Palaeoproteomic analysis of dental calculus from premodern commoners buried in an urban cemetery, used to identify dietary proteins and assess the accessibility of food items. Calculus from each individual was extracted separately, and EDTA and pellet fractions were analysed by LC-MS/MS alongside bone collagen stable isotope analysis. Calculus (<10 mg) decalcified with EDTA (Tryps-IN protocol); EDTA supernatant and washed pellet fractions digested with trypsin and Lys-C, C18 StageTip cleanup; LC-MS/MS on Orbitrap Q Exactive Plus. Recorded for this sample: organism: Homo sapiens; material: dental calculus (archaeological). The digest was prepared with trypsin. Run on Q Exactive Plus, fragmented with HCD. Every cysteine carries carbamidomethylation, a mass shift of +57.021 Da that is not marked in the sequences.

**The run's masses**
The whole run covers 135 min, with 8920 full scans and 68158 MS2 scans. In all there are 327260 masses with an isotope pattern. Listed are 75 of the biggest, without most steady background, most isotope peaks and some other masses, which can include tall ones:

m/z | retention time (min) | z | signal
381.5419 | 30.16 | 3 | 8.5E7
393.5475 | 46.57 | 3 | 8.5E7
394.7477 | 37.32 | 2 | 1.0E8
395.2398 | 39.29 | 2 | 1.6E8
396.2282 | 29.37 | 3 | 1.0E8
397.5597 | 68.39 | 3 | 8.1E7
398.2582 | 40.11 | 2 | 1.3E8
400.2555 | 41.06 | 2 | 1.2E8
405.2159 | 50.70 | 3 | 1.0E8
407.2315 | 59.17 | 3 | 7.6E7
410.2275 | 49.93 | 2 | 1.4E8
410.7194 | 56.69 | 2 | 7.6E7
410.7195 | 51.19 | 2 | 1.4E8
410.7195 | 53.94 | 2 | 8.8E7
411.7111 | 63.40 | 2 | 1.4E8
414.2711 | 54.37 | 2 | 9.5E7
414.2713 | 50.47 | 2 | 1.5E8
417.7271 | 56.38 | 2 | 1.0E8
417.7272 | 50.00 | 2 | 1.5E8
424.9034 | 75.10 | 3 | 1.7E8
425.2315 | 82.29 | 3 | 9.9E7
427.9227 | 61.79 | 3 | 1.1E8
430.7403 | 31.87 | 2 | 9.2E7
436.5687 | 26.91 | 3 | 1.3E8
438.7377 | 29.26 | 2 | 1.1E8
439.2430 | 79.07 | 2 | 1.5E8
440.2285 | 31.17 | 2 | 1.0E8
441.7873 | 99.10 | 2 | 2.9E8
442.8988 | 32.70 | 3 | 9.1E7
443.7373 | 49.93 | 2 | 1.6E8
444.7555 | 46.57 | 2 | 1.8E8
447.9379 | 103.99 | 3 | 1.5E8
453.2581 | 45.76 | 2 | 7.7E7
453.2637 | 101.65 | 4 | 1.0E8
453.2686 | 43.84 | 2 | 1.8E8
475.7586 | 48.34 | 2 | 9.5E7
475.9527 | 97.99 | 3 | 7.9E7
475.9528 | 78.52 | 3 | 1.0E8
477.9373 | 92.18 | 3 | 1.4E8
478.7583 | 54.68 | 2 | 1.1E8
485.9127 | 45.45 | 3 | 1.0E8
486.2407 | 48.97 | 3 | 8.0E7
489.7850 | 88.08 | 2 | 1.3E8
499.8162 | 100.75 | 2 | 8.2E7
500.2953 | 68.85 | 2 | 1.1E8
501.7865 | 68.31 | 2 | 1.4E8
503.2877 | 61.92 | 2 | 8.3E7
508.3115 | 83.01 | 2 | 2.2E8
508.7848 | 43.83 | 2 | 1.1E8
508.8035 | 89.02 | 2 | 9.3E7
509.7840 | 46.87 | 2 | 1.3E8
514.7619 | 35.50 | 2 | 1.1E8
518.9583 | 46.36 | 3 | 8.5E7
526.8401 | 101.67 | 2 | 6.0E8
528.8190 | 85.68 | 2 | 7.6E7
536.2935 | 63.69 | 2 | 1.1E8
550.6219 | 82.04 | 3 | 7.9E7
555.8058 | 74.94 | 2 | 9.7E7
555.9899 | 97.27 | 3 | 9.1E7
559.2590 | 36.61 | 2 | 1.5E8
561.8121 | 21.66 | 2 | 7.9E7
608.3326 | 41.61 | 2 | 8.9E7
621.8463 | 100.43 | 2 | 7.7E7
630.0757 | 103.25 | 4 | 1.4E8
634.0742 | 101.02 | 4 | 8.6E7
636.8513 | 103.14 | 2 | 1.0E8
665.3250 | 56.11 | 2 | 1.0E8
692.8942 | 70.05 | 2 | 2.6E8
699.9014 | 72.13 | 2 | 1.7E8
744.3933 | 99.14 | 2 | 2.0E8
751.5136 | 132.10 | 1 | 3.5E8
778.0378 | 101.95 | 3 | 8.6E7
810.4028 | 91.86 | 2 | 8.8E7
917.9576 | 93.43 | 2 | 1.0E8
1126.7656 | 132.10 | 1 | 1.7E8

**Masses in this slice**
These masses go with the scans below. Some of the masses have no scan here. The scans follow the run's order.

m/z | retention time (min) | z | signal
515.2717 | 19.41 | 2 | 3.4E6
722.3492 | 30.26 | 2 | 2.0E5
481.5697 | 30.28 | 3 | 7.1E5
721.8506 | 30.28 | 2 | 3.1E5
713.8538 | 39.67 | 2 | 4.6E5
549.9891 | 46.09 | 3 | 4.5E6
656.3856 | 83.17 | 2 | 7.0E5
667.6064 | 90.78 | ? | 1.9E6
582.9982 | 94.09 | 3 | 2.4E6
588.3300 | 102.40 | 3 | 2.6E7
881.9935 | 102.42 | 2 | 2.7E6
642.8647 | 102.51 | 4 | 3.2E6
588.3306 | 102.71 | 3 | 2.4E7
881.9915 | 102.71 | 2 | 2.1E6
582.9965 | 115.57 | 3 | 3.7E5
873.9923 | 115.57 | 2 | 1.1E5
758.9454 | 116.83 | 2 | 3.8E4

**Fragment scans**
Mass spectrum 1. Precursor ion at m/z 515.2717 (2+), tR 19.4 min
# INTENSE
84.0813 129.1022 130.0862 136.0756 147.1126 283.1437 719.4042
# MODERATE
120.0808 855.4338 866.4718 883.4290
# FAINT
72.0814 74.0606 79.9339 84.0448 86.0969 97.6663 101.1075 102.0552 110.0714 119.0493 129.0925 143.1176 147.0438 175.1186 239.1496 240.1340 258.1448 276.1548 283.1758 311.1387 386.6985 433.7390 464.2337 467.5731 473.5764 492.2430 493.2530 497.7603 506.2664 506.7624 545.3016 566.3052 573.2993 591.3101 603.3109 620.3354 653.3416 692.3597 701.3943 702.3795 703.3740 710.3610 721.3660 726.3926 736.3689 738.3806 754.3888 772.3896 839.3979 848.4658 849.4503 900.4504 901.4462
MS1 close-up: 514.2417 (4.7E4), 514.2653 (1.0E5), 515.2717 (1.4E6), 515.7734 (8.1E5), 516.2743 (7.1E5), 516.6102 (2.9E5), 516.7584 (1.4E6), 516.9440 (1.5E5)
Putative peptide: YFVRSTEK [near certain, 99%]
Fragment assignments: 72.0814 imm(V), 74.0606 imm(T), 84.0448 imm(E-H2O), 84.0813 imm(K-NH3), 101.1075 imm(K), 102.0552 imm(E), 120.0808 imm(F), 129.1022 y1-H2O, 130.0862 y1-NH3, 136.0756 imm(Y), 147.1126 y1, 258.1448 y2-H2O, 276.1548 y2, 283.1437 a2, 311.1387 b2, 433.7390 y7²⁺, 464.2337 y4, 506.2664 precursor-H2O²⁺, 506.7624 precursor-NH3²⁺, 566.3052 b4, 603.3109 y5-NH3, 620.3354 y5, 653.3416 b5, 701.3943 y6-H2O, 702.3795 y6-NH3, 719.4042 y6, 726.3926 a6, 754.3888 b6, 848.4658 y7-H2O, 849.4503 y7-NH3, 855.4338 a7, 866.4718 y7, 883.4290 b7

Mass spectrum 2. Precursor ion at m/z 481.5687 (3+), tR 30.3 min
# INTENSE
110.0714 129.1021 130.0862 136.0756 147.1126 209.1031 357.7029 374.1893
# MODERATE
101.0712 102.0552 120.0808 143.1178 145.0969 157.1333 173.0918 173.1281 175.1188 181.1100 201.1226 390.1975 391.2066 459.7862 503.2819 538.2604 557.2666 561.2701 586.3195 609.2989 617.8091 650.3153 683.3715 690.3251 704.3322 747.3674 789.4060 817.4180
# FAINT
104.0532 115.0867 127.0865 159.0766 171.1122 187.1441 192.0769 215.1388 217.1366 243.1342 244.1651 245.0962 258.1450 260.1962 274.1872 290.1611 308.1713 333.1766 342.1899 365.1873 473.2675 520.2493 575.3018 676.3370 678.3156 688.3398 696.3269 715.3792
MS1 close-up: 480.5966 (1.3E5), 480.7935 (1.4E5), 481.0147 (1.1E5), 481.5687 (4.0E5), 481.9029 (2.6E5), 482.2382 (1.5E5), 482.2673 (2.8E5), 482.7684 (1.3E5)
Putative peptide: HAVTEASPM[Oxidation]LGGEK [near certain, 99%]
Fragment assignments: 102.0552 imm(E), 104.0532 imm(M), 110.0714 imm(H), 129.1021 y1-H2O, 130.0862 y1-NH3, 143.1178 internal AV-CO, 147.1126 y1, 159.0766 internal AS, 171.1122 internal AV, 173.1281 internal VT-CO, 181.1100 a2, 201.1226 internal VT, 209.1031 b2, 245.0962 internal PM[Oxidation], 258.1450 y2-H2O, 290.1611 b3-H2O, 308.1713 b3, 333.1766 y3, 342.1899 y7-CH4SO²⁺, 365.1873 y7-H2O²⁺, 374.1893 y7²⁺, 390.1975 y4, 391.2066 b4-H2O, 503.2819 y5, 520.2493 b5-H2O, 538.2604 b5, 586.3195 y6-CH4SO, 609.2989 b6, 650.3153 y6, 678.3156 b7-H2O, 683.3715 y7-CH4SO, 696.3269 b7, 747.3674 y7

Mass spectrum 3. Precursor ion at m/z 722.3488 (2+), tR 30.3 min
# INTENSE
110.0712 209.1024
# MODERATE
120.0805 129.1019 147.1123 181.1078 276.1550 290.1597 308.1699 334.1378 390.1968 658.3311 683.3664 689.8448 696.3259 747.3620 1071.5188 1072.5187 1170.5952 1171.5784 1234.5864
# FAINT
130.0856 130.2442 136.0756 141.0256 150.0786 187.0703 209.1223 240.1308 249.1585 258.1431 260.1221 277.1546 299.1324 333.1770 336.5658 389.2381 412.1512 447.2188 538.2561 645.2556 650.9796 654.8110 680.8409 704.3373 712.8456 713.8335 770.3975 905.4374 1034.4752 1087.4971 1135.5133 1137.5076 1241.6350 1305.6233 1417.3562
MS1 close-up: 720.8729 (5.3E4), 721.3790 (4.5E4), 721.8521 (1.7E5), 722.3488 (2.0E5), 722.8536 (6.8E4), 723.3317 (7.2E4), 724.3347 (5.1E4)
Putative peptide: HAVTEASPM[Oxidation]LGGEK at M+1 [very likely, 90%] / HAVTEASP[Oxidation]MLGGEK at M+1 [long shot, 5%]
Fragment assignments, assuming the first: 110.0712 imm(H), 129.1019 y1-H2O, 130.0856 y1-NH3, 147.1123 y1, 181.1078 a2, 187.0703 internal GE, 209.1024 b2, 258.1431 y2-H2O, 276.1550 y2, 290.1597 b3-H2O, 308.1699 b3, 333.1770 y3, 390.1968 y4, 538.2561 b5, 683.3664 y7-CH4SO, 689.8448 precursor-CH4SO²⁺, 696.3259 b7, 712.8456 precursor-H2O²⁺, 747.3620 y7, 770.3975 y8-CH4SO, 905.4374 y9, 1034.4752 y10, 1071.5188 y11-CH4SO, 1072.5187 y11-CH4SO M+1, 1135.5133 y11, 1170.5952 y12-CH4SO, 1234.5864 y12, 1241.6350 y13-CH4SO, 1305.6233 y13

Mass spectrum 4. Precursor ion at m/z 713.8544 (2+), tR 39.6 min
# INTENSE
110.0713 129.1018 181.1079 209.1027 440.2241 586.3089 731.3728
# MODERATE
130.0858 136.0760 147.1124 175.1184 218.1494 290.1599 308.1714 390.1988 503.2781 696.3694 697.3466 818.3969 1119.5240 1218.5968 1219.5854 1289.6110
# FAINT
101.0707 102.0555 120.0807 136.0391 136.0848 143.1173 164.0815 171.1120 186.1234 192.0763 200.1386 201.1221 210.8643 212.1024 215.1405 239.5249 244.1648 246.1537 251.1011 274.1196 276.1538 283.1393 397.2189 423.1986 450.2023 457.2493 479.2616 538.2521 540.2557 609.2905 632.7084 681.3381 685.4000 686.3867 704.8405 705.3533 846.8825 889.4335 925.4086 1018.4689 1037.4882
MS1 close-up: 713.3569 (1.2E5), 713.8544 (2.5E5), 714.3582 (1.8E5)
Against scan 2, the neutral mass is about 15.99 Da lighter. The peaks in common include that scan's b2, b3, b5, b6, y1, y4 and y5. Moved by the same mass: that scan's y7 to 731.3728.
Putative peptide: HAVTEASPMLGGEK [near certain, 99%]
Fragment assignments: 102.0555 imm(E), 110.0713 imm(H), 129.1018 y1-H2O, 130.0858 y1-NH3, 143.1173 internal AV-CO, 147.1124 y1, 171.1120 internal AV, 181.1079 a2, 201.1221 internal VT, 209.1027 b2, 276.1538 y2, 290.1599 b3-H2O, 308.1714 b3, 390.1988 y4, 503.2781 y5, 538.2521 b5, 609.2905 b6, 704.8405 precursor-H2O²⁺, 705.3533 precursor-NH3²⁺, 731.3728 y7, 818.3969 y8, 889.4335 y9, 1018.4689 y10, 1037.4882 b10, 1119.5240 y11, 1218.5968 y12, 1289.6110 y13

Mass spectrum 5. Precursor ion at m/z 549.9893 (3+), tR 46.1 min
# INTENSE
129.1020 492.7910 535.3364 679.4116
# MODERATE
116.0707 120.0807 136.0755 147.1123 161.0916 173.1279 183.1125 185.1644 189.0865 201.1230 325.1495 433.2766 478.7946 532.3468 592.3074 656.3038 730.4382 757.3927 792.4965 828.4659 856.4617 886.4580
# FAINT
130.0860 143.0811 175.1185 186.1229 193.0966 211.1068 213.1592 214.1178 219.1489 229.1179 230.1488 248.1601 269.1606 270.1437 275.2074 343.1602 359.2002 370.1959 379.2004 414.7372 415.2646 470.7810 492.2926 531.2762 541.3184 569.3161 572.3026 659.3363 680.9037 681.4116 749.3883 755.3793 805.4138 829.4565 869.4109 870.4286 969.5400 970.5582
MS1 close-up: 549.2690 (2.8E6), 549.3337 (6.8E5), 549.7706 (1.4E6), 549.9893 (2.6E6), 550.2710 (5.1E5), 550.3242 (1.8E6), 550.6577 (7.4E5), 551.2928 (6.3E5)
Putative peptide: STVARGGQVLFVGTKK [near certain, 99%]
Fragment assignments: 120.0807 imm(F), 129.1020 y1-H2O, 130.0860 y1-NH3, 147.1123 y1, 161.0916 a2, 189.0865 b2, 270.1437 b3-H2O, 275.2074 y2, 370.1959 b8-H2O²⁺, 379.2004 b8²⁺, 415.2646 y4-H2O, 433.2766 y4, 532.3468 y5, 679.4116 y6, 680.9037 y13²⁺, 681.4116 y13²⁺ M+1, 730.4382 y14²⁺, 757.3927 b8, 792.4965 y7, 828.4659 a9, 856.4617 b9, 969.5400 b10

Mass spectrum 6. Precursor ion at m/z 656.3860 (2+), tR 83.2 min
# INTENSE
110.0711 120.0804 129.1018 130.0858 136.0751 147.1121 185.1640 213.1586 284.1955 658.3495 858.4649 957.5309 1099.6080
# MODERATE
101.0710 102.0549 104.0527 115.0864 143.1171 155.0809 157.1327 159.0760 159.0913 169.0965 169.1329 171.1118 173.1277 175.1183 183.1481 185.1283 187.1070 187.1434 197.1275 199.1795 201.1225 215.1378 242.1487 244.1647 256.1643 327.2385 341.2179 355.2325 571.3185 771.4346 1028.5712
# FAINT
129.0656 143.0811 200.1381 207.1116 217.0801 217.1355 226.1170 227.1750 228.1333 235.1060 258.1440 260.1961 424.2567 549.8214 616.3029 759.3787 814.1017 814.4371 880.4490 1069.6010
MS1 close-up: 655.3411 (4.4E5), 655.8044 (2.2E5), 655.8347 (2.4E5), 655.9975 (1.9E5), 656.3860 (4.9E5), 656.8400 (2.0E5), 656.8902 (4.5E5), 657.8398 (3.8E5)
Putative peptide: VIAAVSISGPIER [near certain, 99%]
Fragment assignments: 102.0549 imm(E), 175.1183 y1, 185.1640 a2, 213.1586 b2, 242.1487 internal AAV, 256.1643 internal IAA, 258.1440 internal AVS, 284.1955 b3, 327.2385 a4, 355.2325 b4, 571.3185 y5, 658.3495 y6, 771.4346 y7, 858.4649 y8, 957.5309 y9, 1028.5712 y10, 1099.6080 y11

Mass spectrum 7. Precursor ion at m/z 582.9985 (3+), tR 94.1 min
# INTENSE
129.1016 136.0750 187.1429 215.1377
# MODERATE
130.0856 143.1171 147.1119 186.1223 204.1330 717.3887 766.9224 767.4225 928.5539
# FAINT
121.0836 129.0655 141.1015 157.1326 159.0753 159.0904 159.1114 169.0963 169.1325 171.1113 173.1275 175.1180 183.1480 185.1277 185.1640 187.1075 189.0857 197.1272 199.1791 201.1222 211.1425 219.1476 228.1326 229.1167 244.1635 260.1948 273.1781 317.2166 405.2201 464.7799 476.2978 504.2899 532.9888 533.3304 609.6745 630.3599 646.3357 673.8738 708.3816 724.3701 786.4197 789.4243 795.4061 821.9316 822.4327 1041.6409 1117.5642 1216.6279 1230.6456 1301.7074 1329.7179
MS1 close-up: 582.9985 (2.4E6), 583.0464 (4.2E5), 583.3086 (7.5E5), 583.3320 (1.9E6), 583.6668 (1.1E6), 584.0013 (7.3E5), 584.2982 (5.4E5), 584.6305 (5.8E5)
Putative peptide: TLVSSSMIDRVVAALGK [near certain, 99%]
Fragment assignments: 129.1016 y1-H2O, 130.0856 y1-NH3, 143.1171 internal VA-CO, 147.1119 y1, 157.1326 internal AL-CO, 159.1114 y3²⁺, 171.1113 internal VA, 185.1277 internal AL, 186.1223 y2-H2O, 187.1075 y2-NH3, 187.1429 a2, 197.1272 b2-H2O, 201.1222 internal ID-CO, 204.1330 y2, 215.1377 b2, 229.1167 internal ID, 317.2166 y3, 464.7799 y9²⁺, 630.3599 y12²⁺, 673.8738 y13²⁺, 708.3816 y14-H2O²⁺, 717.3887 y14²⁺, 766.9224 y15²⁺, 767.4225 y15²⁺ M+1, 928.5539 y9, 1041.6409 y10, 1329.7179 y13-NH3

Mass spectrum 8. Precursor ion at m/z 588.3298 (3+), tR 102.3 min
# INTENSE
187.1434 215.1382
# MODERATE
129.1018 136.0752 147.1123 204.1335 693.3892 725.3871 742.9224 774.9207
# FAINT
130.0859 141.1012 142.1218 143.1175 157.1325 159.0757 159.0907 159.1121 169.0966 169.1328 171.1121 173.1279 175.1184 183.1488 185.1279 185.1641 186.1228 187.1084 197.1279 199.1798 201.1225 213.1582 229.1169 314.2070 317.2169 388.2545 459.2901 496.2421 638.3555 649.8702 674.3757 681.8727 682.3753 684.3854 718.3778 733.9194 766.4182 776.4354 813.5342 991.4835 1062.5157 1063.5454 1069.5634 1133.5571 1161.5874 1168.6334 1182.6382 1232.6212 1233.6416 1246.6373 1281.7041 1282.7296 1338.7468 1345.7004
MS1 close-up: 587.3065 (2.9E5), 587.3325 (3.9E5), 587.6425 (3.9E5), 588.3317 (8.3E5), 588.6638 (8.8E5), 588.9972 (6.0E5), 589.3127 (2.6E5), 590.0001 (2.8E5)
Against scan 7, this peptide measures about 15.99 Da heavier. Recurring here: that scan's b2, y1, y2, y3 and y3²⁺. Shifted by that mass, divided by the ion's charge: that scan's y12²⁺ to 638.3555, y13²⁺ to 681.8727, y14²⁺ to 725.3871, y15²⁺ to 774.9207.
Putative peptide: TLVSSSM[Oxidation]IDRVVAALGK [near certain, 99%]
Fragment assignments: 129.1018 y1-H2O, 130.0859 y1-NH3, 143.1175 internal VA-CO, 147.1123 y1, 157.1325 internal AL-CO, 159.1121 y3²⁺, 171.1121 internal VA, 185.1279 internal AL, 185.1641 internal LV-CO, 186.1228 y2-H2O, 187.1084 y2-NH3, 187.1434 a2, 197.1279 b2-H2O, 201.1225 internal ID-CO, 204.1335 y2, 213.1582 internal LV, 215.1382 b2, 229.1169 internal ID, 314.2070 b3, 317.2169 y3, 388.2545 y4, 459.2901 y5, 638.3555 y12²⁺, 649.8702 y13-CH4SO²⁺, 681.8727 y13²⁺, 682.3753 y13²⁺ M+1, 693.3892 y14-CH4SO²⁺, 725.3871 y14²⁺, 742.9224 y15-CH4SO²⁺, 774.9207 y15²⁺, 813.5342 y8, 1345.7004 y13-NH3

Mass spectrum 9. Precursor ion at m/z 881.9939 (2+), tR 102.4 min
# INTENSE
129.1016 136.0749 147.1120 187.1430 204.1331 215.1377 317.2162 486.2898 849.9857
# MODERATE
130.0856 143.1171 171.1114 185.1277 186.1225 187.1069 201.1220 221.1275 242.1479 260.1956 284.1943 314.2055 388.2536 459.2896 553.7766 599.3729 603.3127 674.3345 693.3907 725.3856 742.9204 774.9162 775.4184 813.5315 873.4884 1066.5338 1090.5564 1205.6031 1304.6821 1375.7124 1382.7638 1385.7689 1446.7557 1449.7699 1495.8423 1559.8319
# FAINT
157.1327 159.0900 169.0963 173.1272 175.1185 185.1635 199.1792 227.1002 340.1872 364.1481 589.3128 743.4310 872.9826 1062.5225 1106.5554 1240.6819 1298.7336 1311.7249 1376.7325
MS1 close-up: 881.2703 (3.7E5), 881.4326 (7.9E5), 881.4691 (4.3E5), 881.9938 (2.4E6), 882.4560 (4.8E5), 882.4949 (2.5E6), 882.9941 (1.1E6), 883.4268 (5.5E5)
Same neutral mass as scan 8, in a different charge state and at about the same time. The peaks in common include scan 8's y1, y2, y3, y4, y5, y8, y14²⁺ and y15²⁺.
Putative peptide: TLVSSSM[Oxidation]IDRVVAALGK [near certain, 99%]
Fragment assignments: 129.1016 y1-H2O, 130.0856 y1-NH3, 143.1171 internal VA-CO, 147.1120 y1, 157.1327 internal AL-CO, 171.1114 internal VA, 185.1277 internal AL, 186.1225 y2-H2O, 187.1069 y2-NH3, 187.1430 a2, 204.1331 y2, 215.1377 b2, 242.1479 internal VAA, 314.2055 b3, 317.2162 y3, 388.2536 y4, 459.2896 y5, 553.7766 b10²⁺, 603.3127 b11²⁺, 693.3907 y14-CH4SO²⁺, 725.3856 y14²⁺, 742.9204 y15-CH4SO²⁺, 774.9162 y15²⁺, 775.4184 y15²⁺ M+1, 813.5315 y8, 849.9857 precursor-CH4SO²⁺, 872.9826 precursor-H2O²⁺, 873.4884 precursor-H2O²⁺ M+1, 1205.6031 b11, 1240.6819 b12-CH4SO, 1298.7336 y13-CH4SO, 1304.6821 b12, 1311.7249 b13-CH4SO, 1375.7124 b13, 1382.7638 b14-CH4SO, 1385.7689 y14-CH4SO, 1446.7557 b14, 1449.7699 y14, 1495.8423 b15-CH4SO, 1559.8319 b15

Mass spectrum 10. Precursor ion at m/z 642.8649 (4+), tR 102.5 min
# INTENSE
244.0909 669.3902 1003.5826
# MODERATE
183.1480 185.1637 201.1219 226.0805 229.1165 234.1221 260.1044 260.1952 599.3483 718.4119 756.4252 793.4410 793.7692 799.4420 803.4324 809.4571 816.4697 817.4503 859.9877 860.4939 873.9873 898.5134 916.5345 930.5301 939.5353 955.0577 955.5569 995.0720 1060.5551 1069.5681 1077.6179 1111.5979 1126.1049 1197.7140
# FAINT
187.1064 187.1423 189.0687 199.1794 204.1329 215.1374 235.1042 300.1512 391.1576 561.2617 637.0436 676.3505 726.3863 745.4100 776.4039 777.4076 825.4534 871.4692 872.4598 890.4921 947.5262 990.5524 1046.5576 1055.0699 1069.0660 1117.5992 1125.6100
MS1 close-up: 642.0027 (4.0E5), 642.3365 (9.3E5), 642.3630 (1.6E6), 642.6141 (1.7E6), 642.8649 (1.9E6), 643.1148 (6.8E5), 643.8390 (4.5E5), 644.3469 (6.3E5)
Putative peptide: AVENFPISGRGLQPAQIRAMGLLK at M+2 [very likely, 90%]
Fragment assignments: 187.1423 y3²⁺, 189.0687 internal MG, 201.1219 internal IS, 226.0805 internal EN-H2O, 229.1165 internal VE, 244.0909 internal EN, 260.1044 internal AMG, 260.1952 y2, 300.1512 b3, 391.1576 internal ENF, 561.2617 b5, 599.3483 y17³⁺, 637.0436 y18³⁺, 669.3902 y19³⁺, 676.3505 b13-H2O²⁺, 718.4119 y20³⁺, 756.4252 y21³⁺, 799.4420 y22³⁺, 898.5134 y17²⁺, 955.0577 y18²⁺, 955.5569 y18²⁺ M+1, 995.0720 y19-NH3²⁺, 1003.5826 y19²⁺, 1060.5551 b20-NH3²⁺, 1069.0660 b20²⁺, 1069.5681 b20²⁺ M+1, 1125.6100 y21-NH3²⁺, 1126.1049 y21-NH3²⁺ M+1, 1197.7140 y11

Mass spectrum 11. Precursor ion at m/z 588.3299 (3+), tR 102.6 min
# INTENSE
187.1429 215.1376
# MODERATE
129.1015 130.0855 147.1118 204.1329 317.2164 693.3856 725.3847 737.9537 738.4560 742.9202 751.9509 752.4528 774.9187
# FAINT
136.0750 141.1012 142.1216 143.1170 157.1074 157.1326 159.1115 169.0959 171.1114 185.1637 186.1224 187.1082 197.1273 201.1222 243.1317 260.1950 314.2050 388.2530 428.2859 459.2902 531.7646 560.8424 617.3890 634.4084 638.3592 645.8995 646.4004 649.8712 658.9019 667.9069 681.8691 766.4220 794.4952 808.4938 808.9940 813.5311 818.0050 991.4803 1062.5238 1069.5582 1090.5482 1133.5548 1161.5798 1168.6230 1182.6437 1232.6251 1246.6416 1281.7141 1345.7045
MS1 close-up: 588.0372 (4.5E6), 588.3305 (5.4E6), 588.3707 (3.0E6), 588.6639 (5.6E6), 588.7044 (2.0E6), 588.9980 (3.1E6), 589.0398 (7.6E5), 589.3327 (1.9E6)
The same precursor as scan 8 and at about the same time. The peaks in common include that scan's y3²⁺, y4, y5, y8, y12²⁺, y13²⁺, y14²⁺ and y15²⁺.
Putative peptide: TLVSSSM[Oxidation]IDRVVAALGK [near certain, 99%]
Fragment assignments: 129.1015 y1-H2O, 130.0855 y1-NH3, 143.1170 internal VA-CO, 147.1118 y1, 159.1115 y3²⁺, 171.1114 internal VA, 186.1224 y2-H2O, 187.1082 y2-NH3, 187.1429 a2, 197.1273 b2-H2O, 204.1329 y2, 215.1376 b2, 314.2050 b3, 317.2164 y3, 388.2530 y4, 459.2902 y5, 638.3592 y12²⁺, 649.8712 y13-CH4SO²⁺, 681.8691 y13²⁺, 693.3856 y14-CH4SO²⁺, 725.3847 y14²⁺, 742.9202 y15-CH4SO²⁺, 774.9187 y15²⁺, 813.5311 y8, 1345.7045 y13-NH3

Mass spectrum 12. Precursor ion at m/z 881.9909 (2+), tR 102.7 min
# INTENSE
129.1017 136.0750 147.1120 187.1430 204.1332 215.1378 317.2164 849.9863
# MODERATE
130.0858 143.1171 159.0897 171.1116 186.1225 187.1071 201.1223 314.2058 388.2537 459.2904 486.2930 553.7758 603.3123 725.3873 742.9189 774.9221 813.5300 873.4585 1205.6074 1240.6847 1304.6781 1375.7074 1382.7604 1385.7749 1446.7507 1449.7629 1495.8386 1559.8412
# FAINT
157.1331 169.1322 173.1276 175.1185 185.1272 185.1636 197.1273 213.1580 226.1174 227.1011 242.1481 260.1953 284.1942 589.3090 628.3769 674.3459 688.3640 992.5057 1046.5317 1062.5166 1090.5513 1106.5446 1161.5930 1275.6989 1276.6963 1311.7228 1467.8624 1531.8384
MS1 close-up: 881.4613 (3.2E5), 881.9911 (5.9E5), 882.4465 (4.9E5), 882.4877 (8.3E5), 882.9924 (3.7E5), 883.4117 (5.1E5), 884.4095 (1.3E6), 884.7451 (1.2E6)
Same neutral mass as scan 8, in a different charge state and at about the same time. The peaks in common include scan 8's y1, y2, y3, y4, y5, y8, y14²⁺ and y15²⁺.
Putative peptide: TLVSSSM[Oxidation]IDRVVAALGK [near certain, 99%]
Fragment assignments: 129.1017 y1-H2O, 130.0858 y1-NH3, 143.1171 internal VA-CO, 147.1120 y1, 157.1331 internal AL-CO, 171.1116 internal VA, 185.1272 internal AL, 185.1636 internal LV-CO, 186.1225 y2-H2O, 187.1071 y2-NH3, 187.1430 a2, 197.1273 b2-H2O, 204.1332 y2, 213.1580 internal LV, 215.1378 b2, 242.1481 internal VAA, 314.2058 b3, 317.2164 y3, 388.2537 y4, 459.2904 y5, 553.7758 b10²⁺, 603.3123 b11²⁺, 688.3640 b13²⁺, 725.3873 y14²⁺, 742.9189 y15-CH4SO²⁺, 774.9221 y15²⁺, 813.5300 y8, 849.9863 precursor-CH4SO²⁺, 1106.5446 b10, 1205.6074 b11, 1240.6847 b12-CH4SO, 1275.6989 y12, 1276.6963 y12 M+1, 1304.6781 b12, 1311.7228 b13-CH4SO, 1375.7074 b13, 1382.7604 b14-CH4SO, 1385.7749 y14-CH4SO, 1446.7507 b14, 1449.7629 y14, 1495.8386 b15-CH4SO, 1531.8384 a15, 1559.8412 b15

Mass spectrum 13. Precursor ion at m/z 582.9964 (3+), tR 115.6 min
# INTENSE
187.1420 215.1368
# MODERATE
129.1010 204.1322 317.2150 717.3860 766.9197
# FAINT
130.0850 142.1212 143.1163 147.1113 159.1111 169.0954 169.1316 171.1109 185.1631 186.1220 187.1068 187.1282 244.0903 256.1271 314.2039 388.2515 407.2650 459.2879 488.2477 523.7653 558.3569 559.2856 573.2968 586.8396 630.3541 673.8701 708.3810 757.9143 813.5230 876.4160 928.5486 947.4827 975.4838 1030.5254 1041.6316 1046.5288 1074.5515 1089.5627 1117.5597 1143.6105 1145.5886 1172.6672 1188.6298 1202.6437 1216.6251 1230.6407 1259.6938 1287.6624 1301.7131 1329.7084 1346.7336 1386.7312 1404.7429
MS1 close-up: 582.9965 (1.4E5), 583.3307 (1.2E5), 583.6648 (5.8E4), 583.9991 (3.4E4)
Same precursor as scan 7, but 21 min later. Recurring here: scan 7's y3, y3²⁺, y9, y10, y12²⁺, y13²⁺, y14²⁺ and y15²⁺.
Putative peptide: TLVSSSMIDRVVAALGK [near certain, 99%]
Fragment assignments: 129.1010 y1-H2O, 130.0850 y1-NH3, 143.1163 internal VA-CO, 147.1113 y1, 159.1111 y3²⁺, 171.1109 internal VA, 186.1220 y2-H2O, 187.1068 y2-NH3, 187.1420 a2, 204.1322 y2, 215.1368 b2, 314.2039 b3, 317.2150 y3, 388.2515 y4, 407.2650 y8²⁺, 459.2879 y5, 558.3569 y6, 586.8396 y11²⁺, 630.3541 y12²⁺, 673.8701 y13²⁺, 708.3810 y14-H2O²⁺, 717.3860 y14²⁺, 757.9143 y15-H2O²⁺, 766.9197 y15²⁺, 813.5230 y8, 928.5486 y9, 1041.6316 y10, 1172.6672 y11, 1259.6938 y12, 1329.7084 y13-NH3, 1346.7336 y13

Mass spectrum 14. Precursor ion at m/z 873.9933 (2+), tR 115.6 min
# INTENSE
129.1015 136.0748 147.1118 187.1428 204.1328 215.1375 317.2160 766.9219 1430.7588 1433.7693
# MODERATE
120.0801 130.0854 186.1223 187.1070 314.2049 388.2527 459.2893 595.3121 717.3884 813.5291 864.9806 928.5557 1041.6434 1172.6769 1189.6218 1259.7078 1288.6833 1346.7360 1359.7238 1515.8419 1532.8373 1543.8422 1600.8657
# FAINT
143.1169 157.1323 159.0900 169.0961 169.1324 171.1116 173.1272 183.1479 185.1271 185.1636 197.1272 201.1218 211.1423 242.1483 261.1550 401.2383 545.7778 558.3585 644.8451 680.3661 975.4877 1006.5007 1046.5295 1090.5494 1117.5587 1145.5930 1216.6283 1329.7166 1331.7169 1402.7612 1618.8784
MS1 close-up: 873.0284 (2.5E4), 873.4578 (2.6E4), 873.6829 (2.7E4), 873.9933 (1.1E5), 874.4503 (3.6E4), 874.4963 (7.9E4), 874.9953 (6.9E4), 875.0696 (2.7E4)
Same neutral mass as scan 7, in a different charge state, but 21 min later. The peaks in common include scan 7's b2, y1, y2, y3, y9, y10, y14²⁺ and y15²⁺.
Putative peptide: TLVSSSMIDRVVAALGK [near certain, 99%]
Fragment assignments: 129.1015 y1-H2O, 130.0854 y1-NH3, 143.1169 internal VA-CO, 147.1118 y1, 157.1323 internal AL-CO, 171.1116 internal VA, 185.1271 internal AL, 186.1223 y2-H2O, 187.1070 y2-NH3, 187.1428 a2, 197.1272 b2-H2O, 204.1328 y2, 215.1375 b2, 242.1483 internal VAA, 314.2049 b3, 317.2160 y3, 388.2527 y4, 401.2383 b4, 459.2893 y5, 545.7778 b10²⁺, 558.3585 y6, 595.3121 b11²⁺, 644.8451 b12²⁺, 680.3661 b13²⁺, 717.3884 y14²⁺, 766.9219 y15²⁺, 813.5291 y8, 864.9806 precursor-H2O²⁺, 928.5557 y9, 1041.6434 y10, 1090.5494 b10, 1172.6769 y11, 1189.6218 b11, 1259.7078 y12, 1288.6833 b12, 1329.7166 y13-NH3, 1346.7360 y13, 1359.7238 b13, 1402.7612 a14, 1430.7588 b14, 1433.7693 y14, 1515.8419 a15, 1532.8373 y15, 1543.8422 b15, 1600.8657 b16

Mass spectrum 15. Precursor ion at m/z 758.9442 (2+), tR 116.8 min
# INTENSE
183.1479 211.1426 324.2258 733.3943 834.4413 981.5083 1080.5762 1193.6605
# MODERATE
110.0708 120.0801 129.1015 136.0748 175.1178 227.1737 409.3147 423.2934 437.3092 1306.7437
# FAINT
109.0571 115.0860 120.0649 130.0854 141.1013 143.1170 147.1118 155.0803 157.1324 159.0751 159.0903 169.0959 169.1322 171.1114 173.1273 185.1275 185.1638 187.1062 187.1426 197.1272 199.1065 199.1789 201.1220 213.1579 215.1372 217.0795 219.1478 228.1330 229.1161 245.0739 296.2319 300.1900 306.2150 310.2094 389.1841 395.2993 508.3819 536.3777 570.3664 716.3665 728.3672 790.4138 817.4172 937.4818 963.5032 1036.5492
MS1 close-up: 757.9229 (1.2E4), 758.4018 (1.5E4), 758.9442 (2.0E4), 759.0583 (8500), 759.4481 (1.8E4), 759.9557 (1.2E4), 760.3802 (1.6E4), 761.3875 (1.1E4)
Putative peptide: LPLLVFTPYQAVR [near certain, 99%]
Fragment assignments: 120.0801 imm(F), 136.0748 imm(Y), 143.1170 internal AV-CO, 171.1114 internal AV, 175.1178 y1, 183.1479 a2, 185.1638 internal LV-CO, 199.1065 internal TP, 199.1789 internal LL-CO, 211.1426 b2, 213.1579 internal LV, 227.1737 internal LL, 296.2319 a3, 306.2150 b3-H2O, 324.2258 b3, 409.3147 a4, 423.2934 internal PLLV, 437.3092 b4, 508.3819 a5, 536.3777 b5, 716.3665 y6-NH3, 733.3943 y6, 817.4172 y7-NH3, 834.4413 y7, 963.5032 y8-H2O, 981.5083 y8, 1080.5762 y9, 1193.6605 y10, 1306.7437 y11

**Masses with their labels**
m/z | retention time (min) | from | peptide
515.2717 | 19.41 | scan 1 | YFVRSTEK
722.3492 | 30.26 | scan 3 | HAVTEASPM[Oxidation]LGGEK at M+1 (site uncertain)
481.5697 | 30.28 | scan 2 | HAVTEASPM[Oxidation]LGGEK
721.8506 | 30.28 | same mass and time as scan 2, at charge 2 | HAVTEASPM[Oxidation]LGGEK
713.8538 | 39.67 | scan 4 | HAVTEASPMLGGEK
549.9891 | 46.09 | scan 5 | STVARGGQVLFVGTKK
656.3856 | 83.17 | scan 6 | VIAAVSISGPIER
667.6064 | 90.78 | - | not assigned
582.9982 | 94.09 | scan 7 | TLVSSSMIDRVVAALGK
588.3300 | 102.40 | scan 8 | TLVSSSM[Oxidation]IDRVVAALGK
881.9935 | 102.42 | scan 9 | TLVSSSM[Oxidation]IDRVVAALGK
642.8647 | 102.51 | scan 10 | AVENFPISGRGLQPAQIRAMGLLK at M+2
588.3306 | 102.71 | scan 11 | TLVSSSM[Oxidation]IDRVVAALGK
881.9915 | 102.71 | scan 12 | TLVSSSM[Oxidation]IDRVVAALGK
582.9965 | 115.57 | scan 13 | TLVSSSMIDRVVAALGK
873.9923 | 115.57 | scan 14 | TLVSSSMIDRVVAALGK
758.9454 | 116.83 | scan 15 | LPLLVFTPYQAVR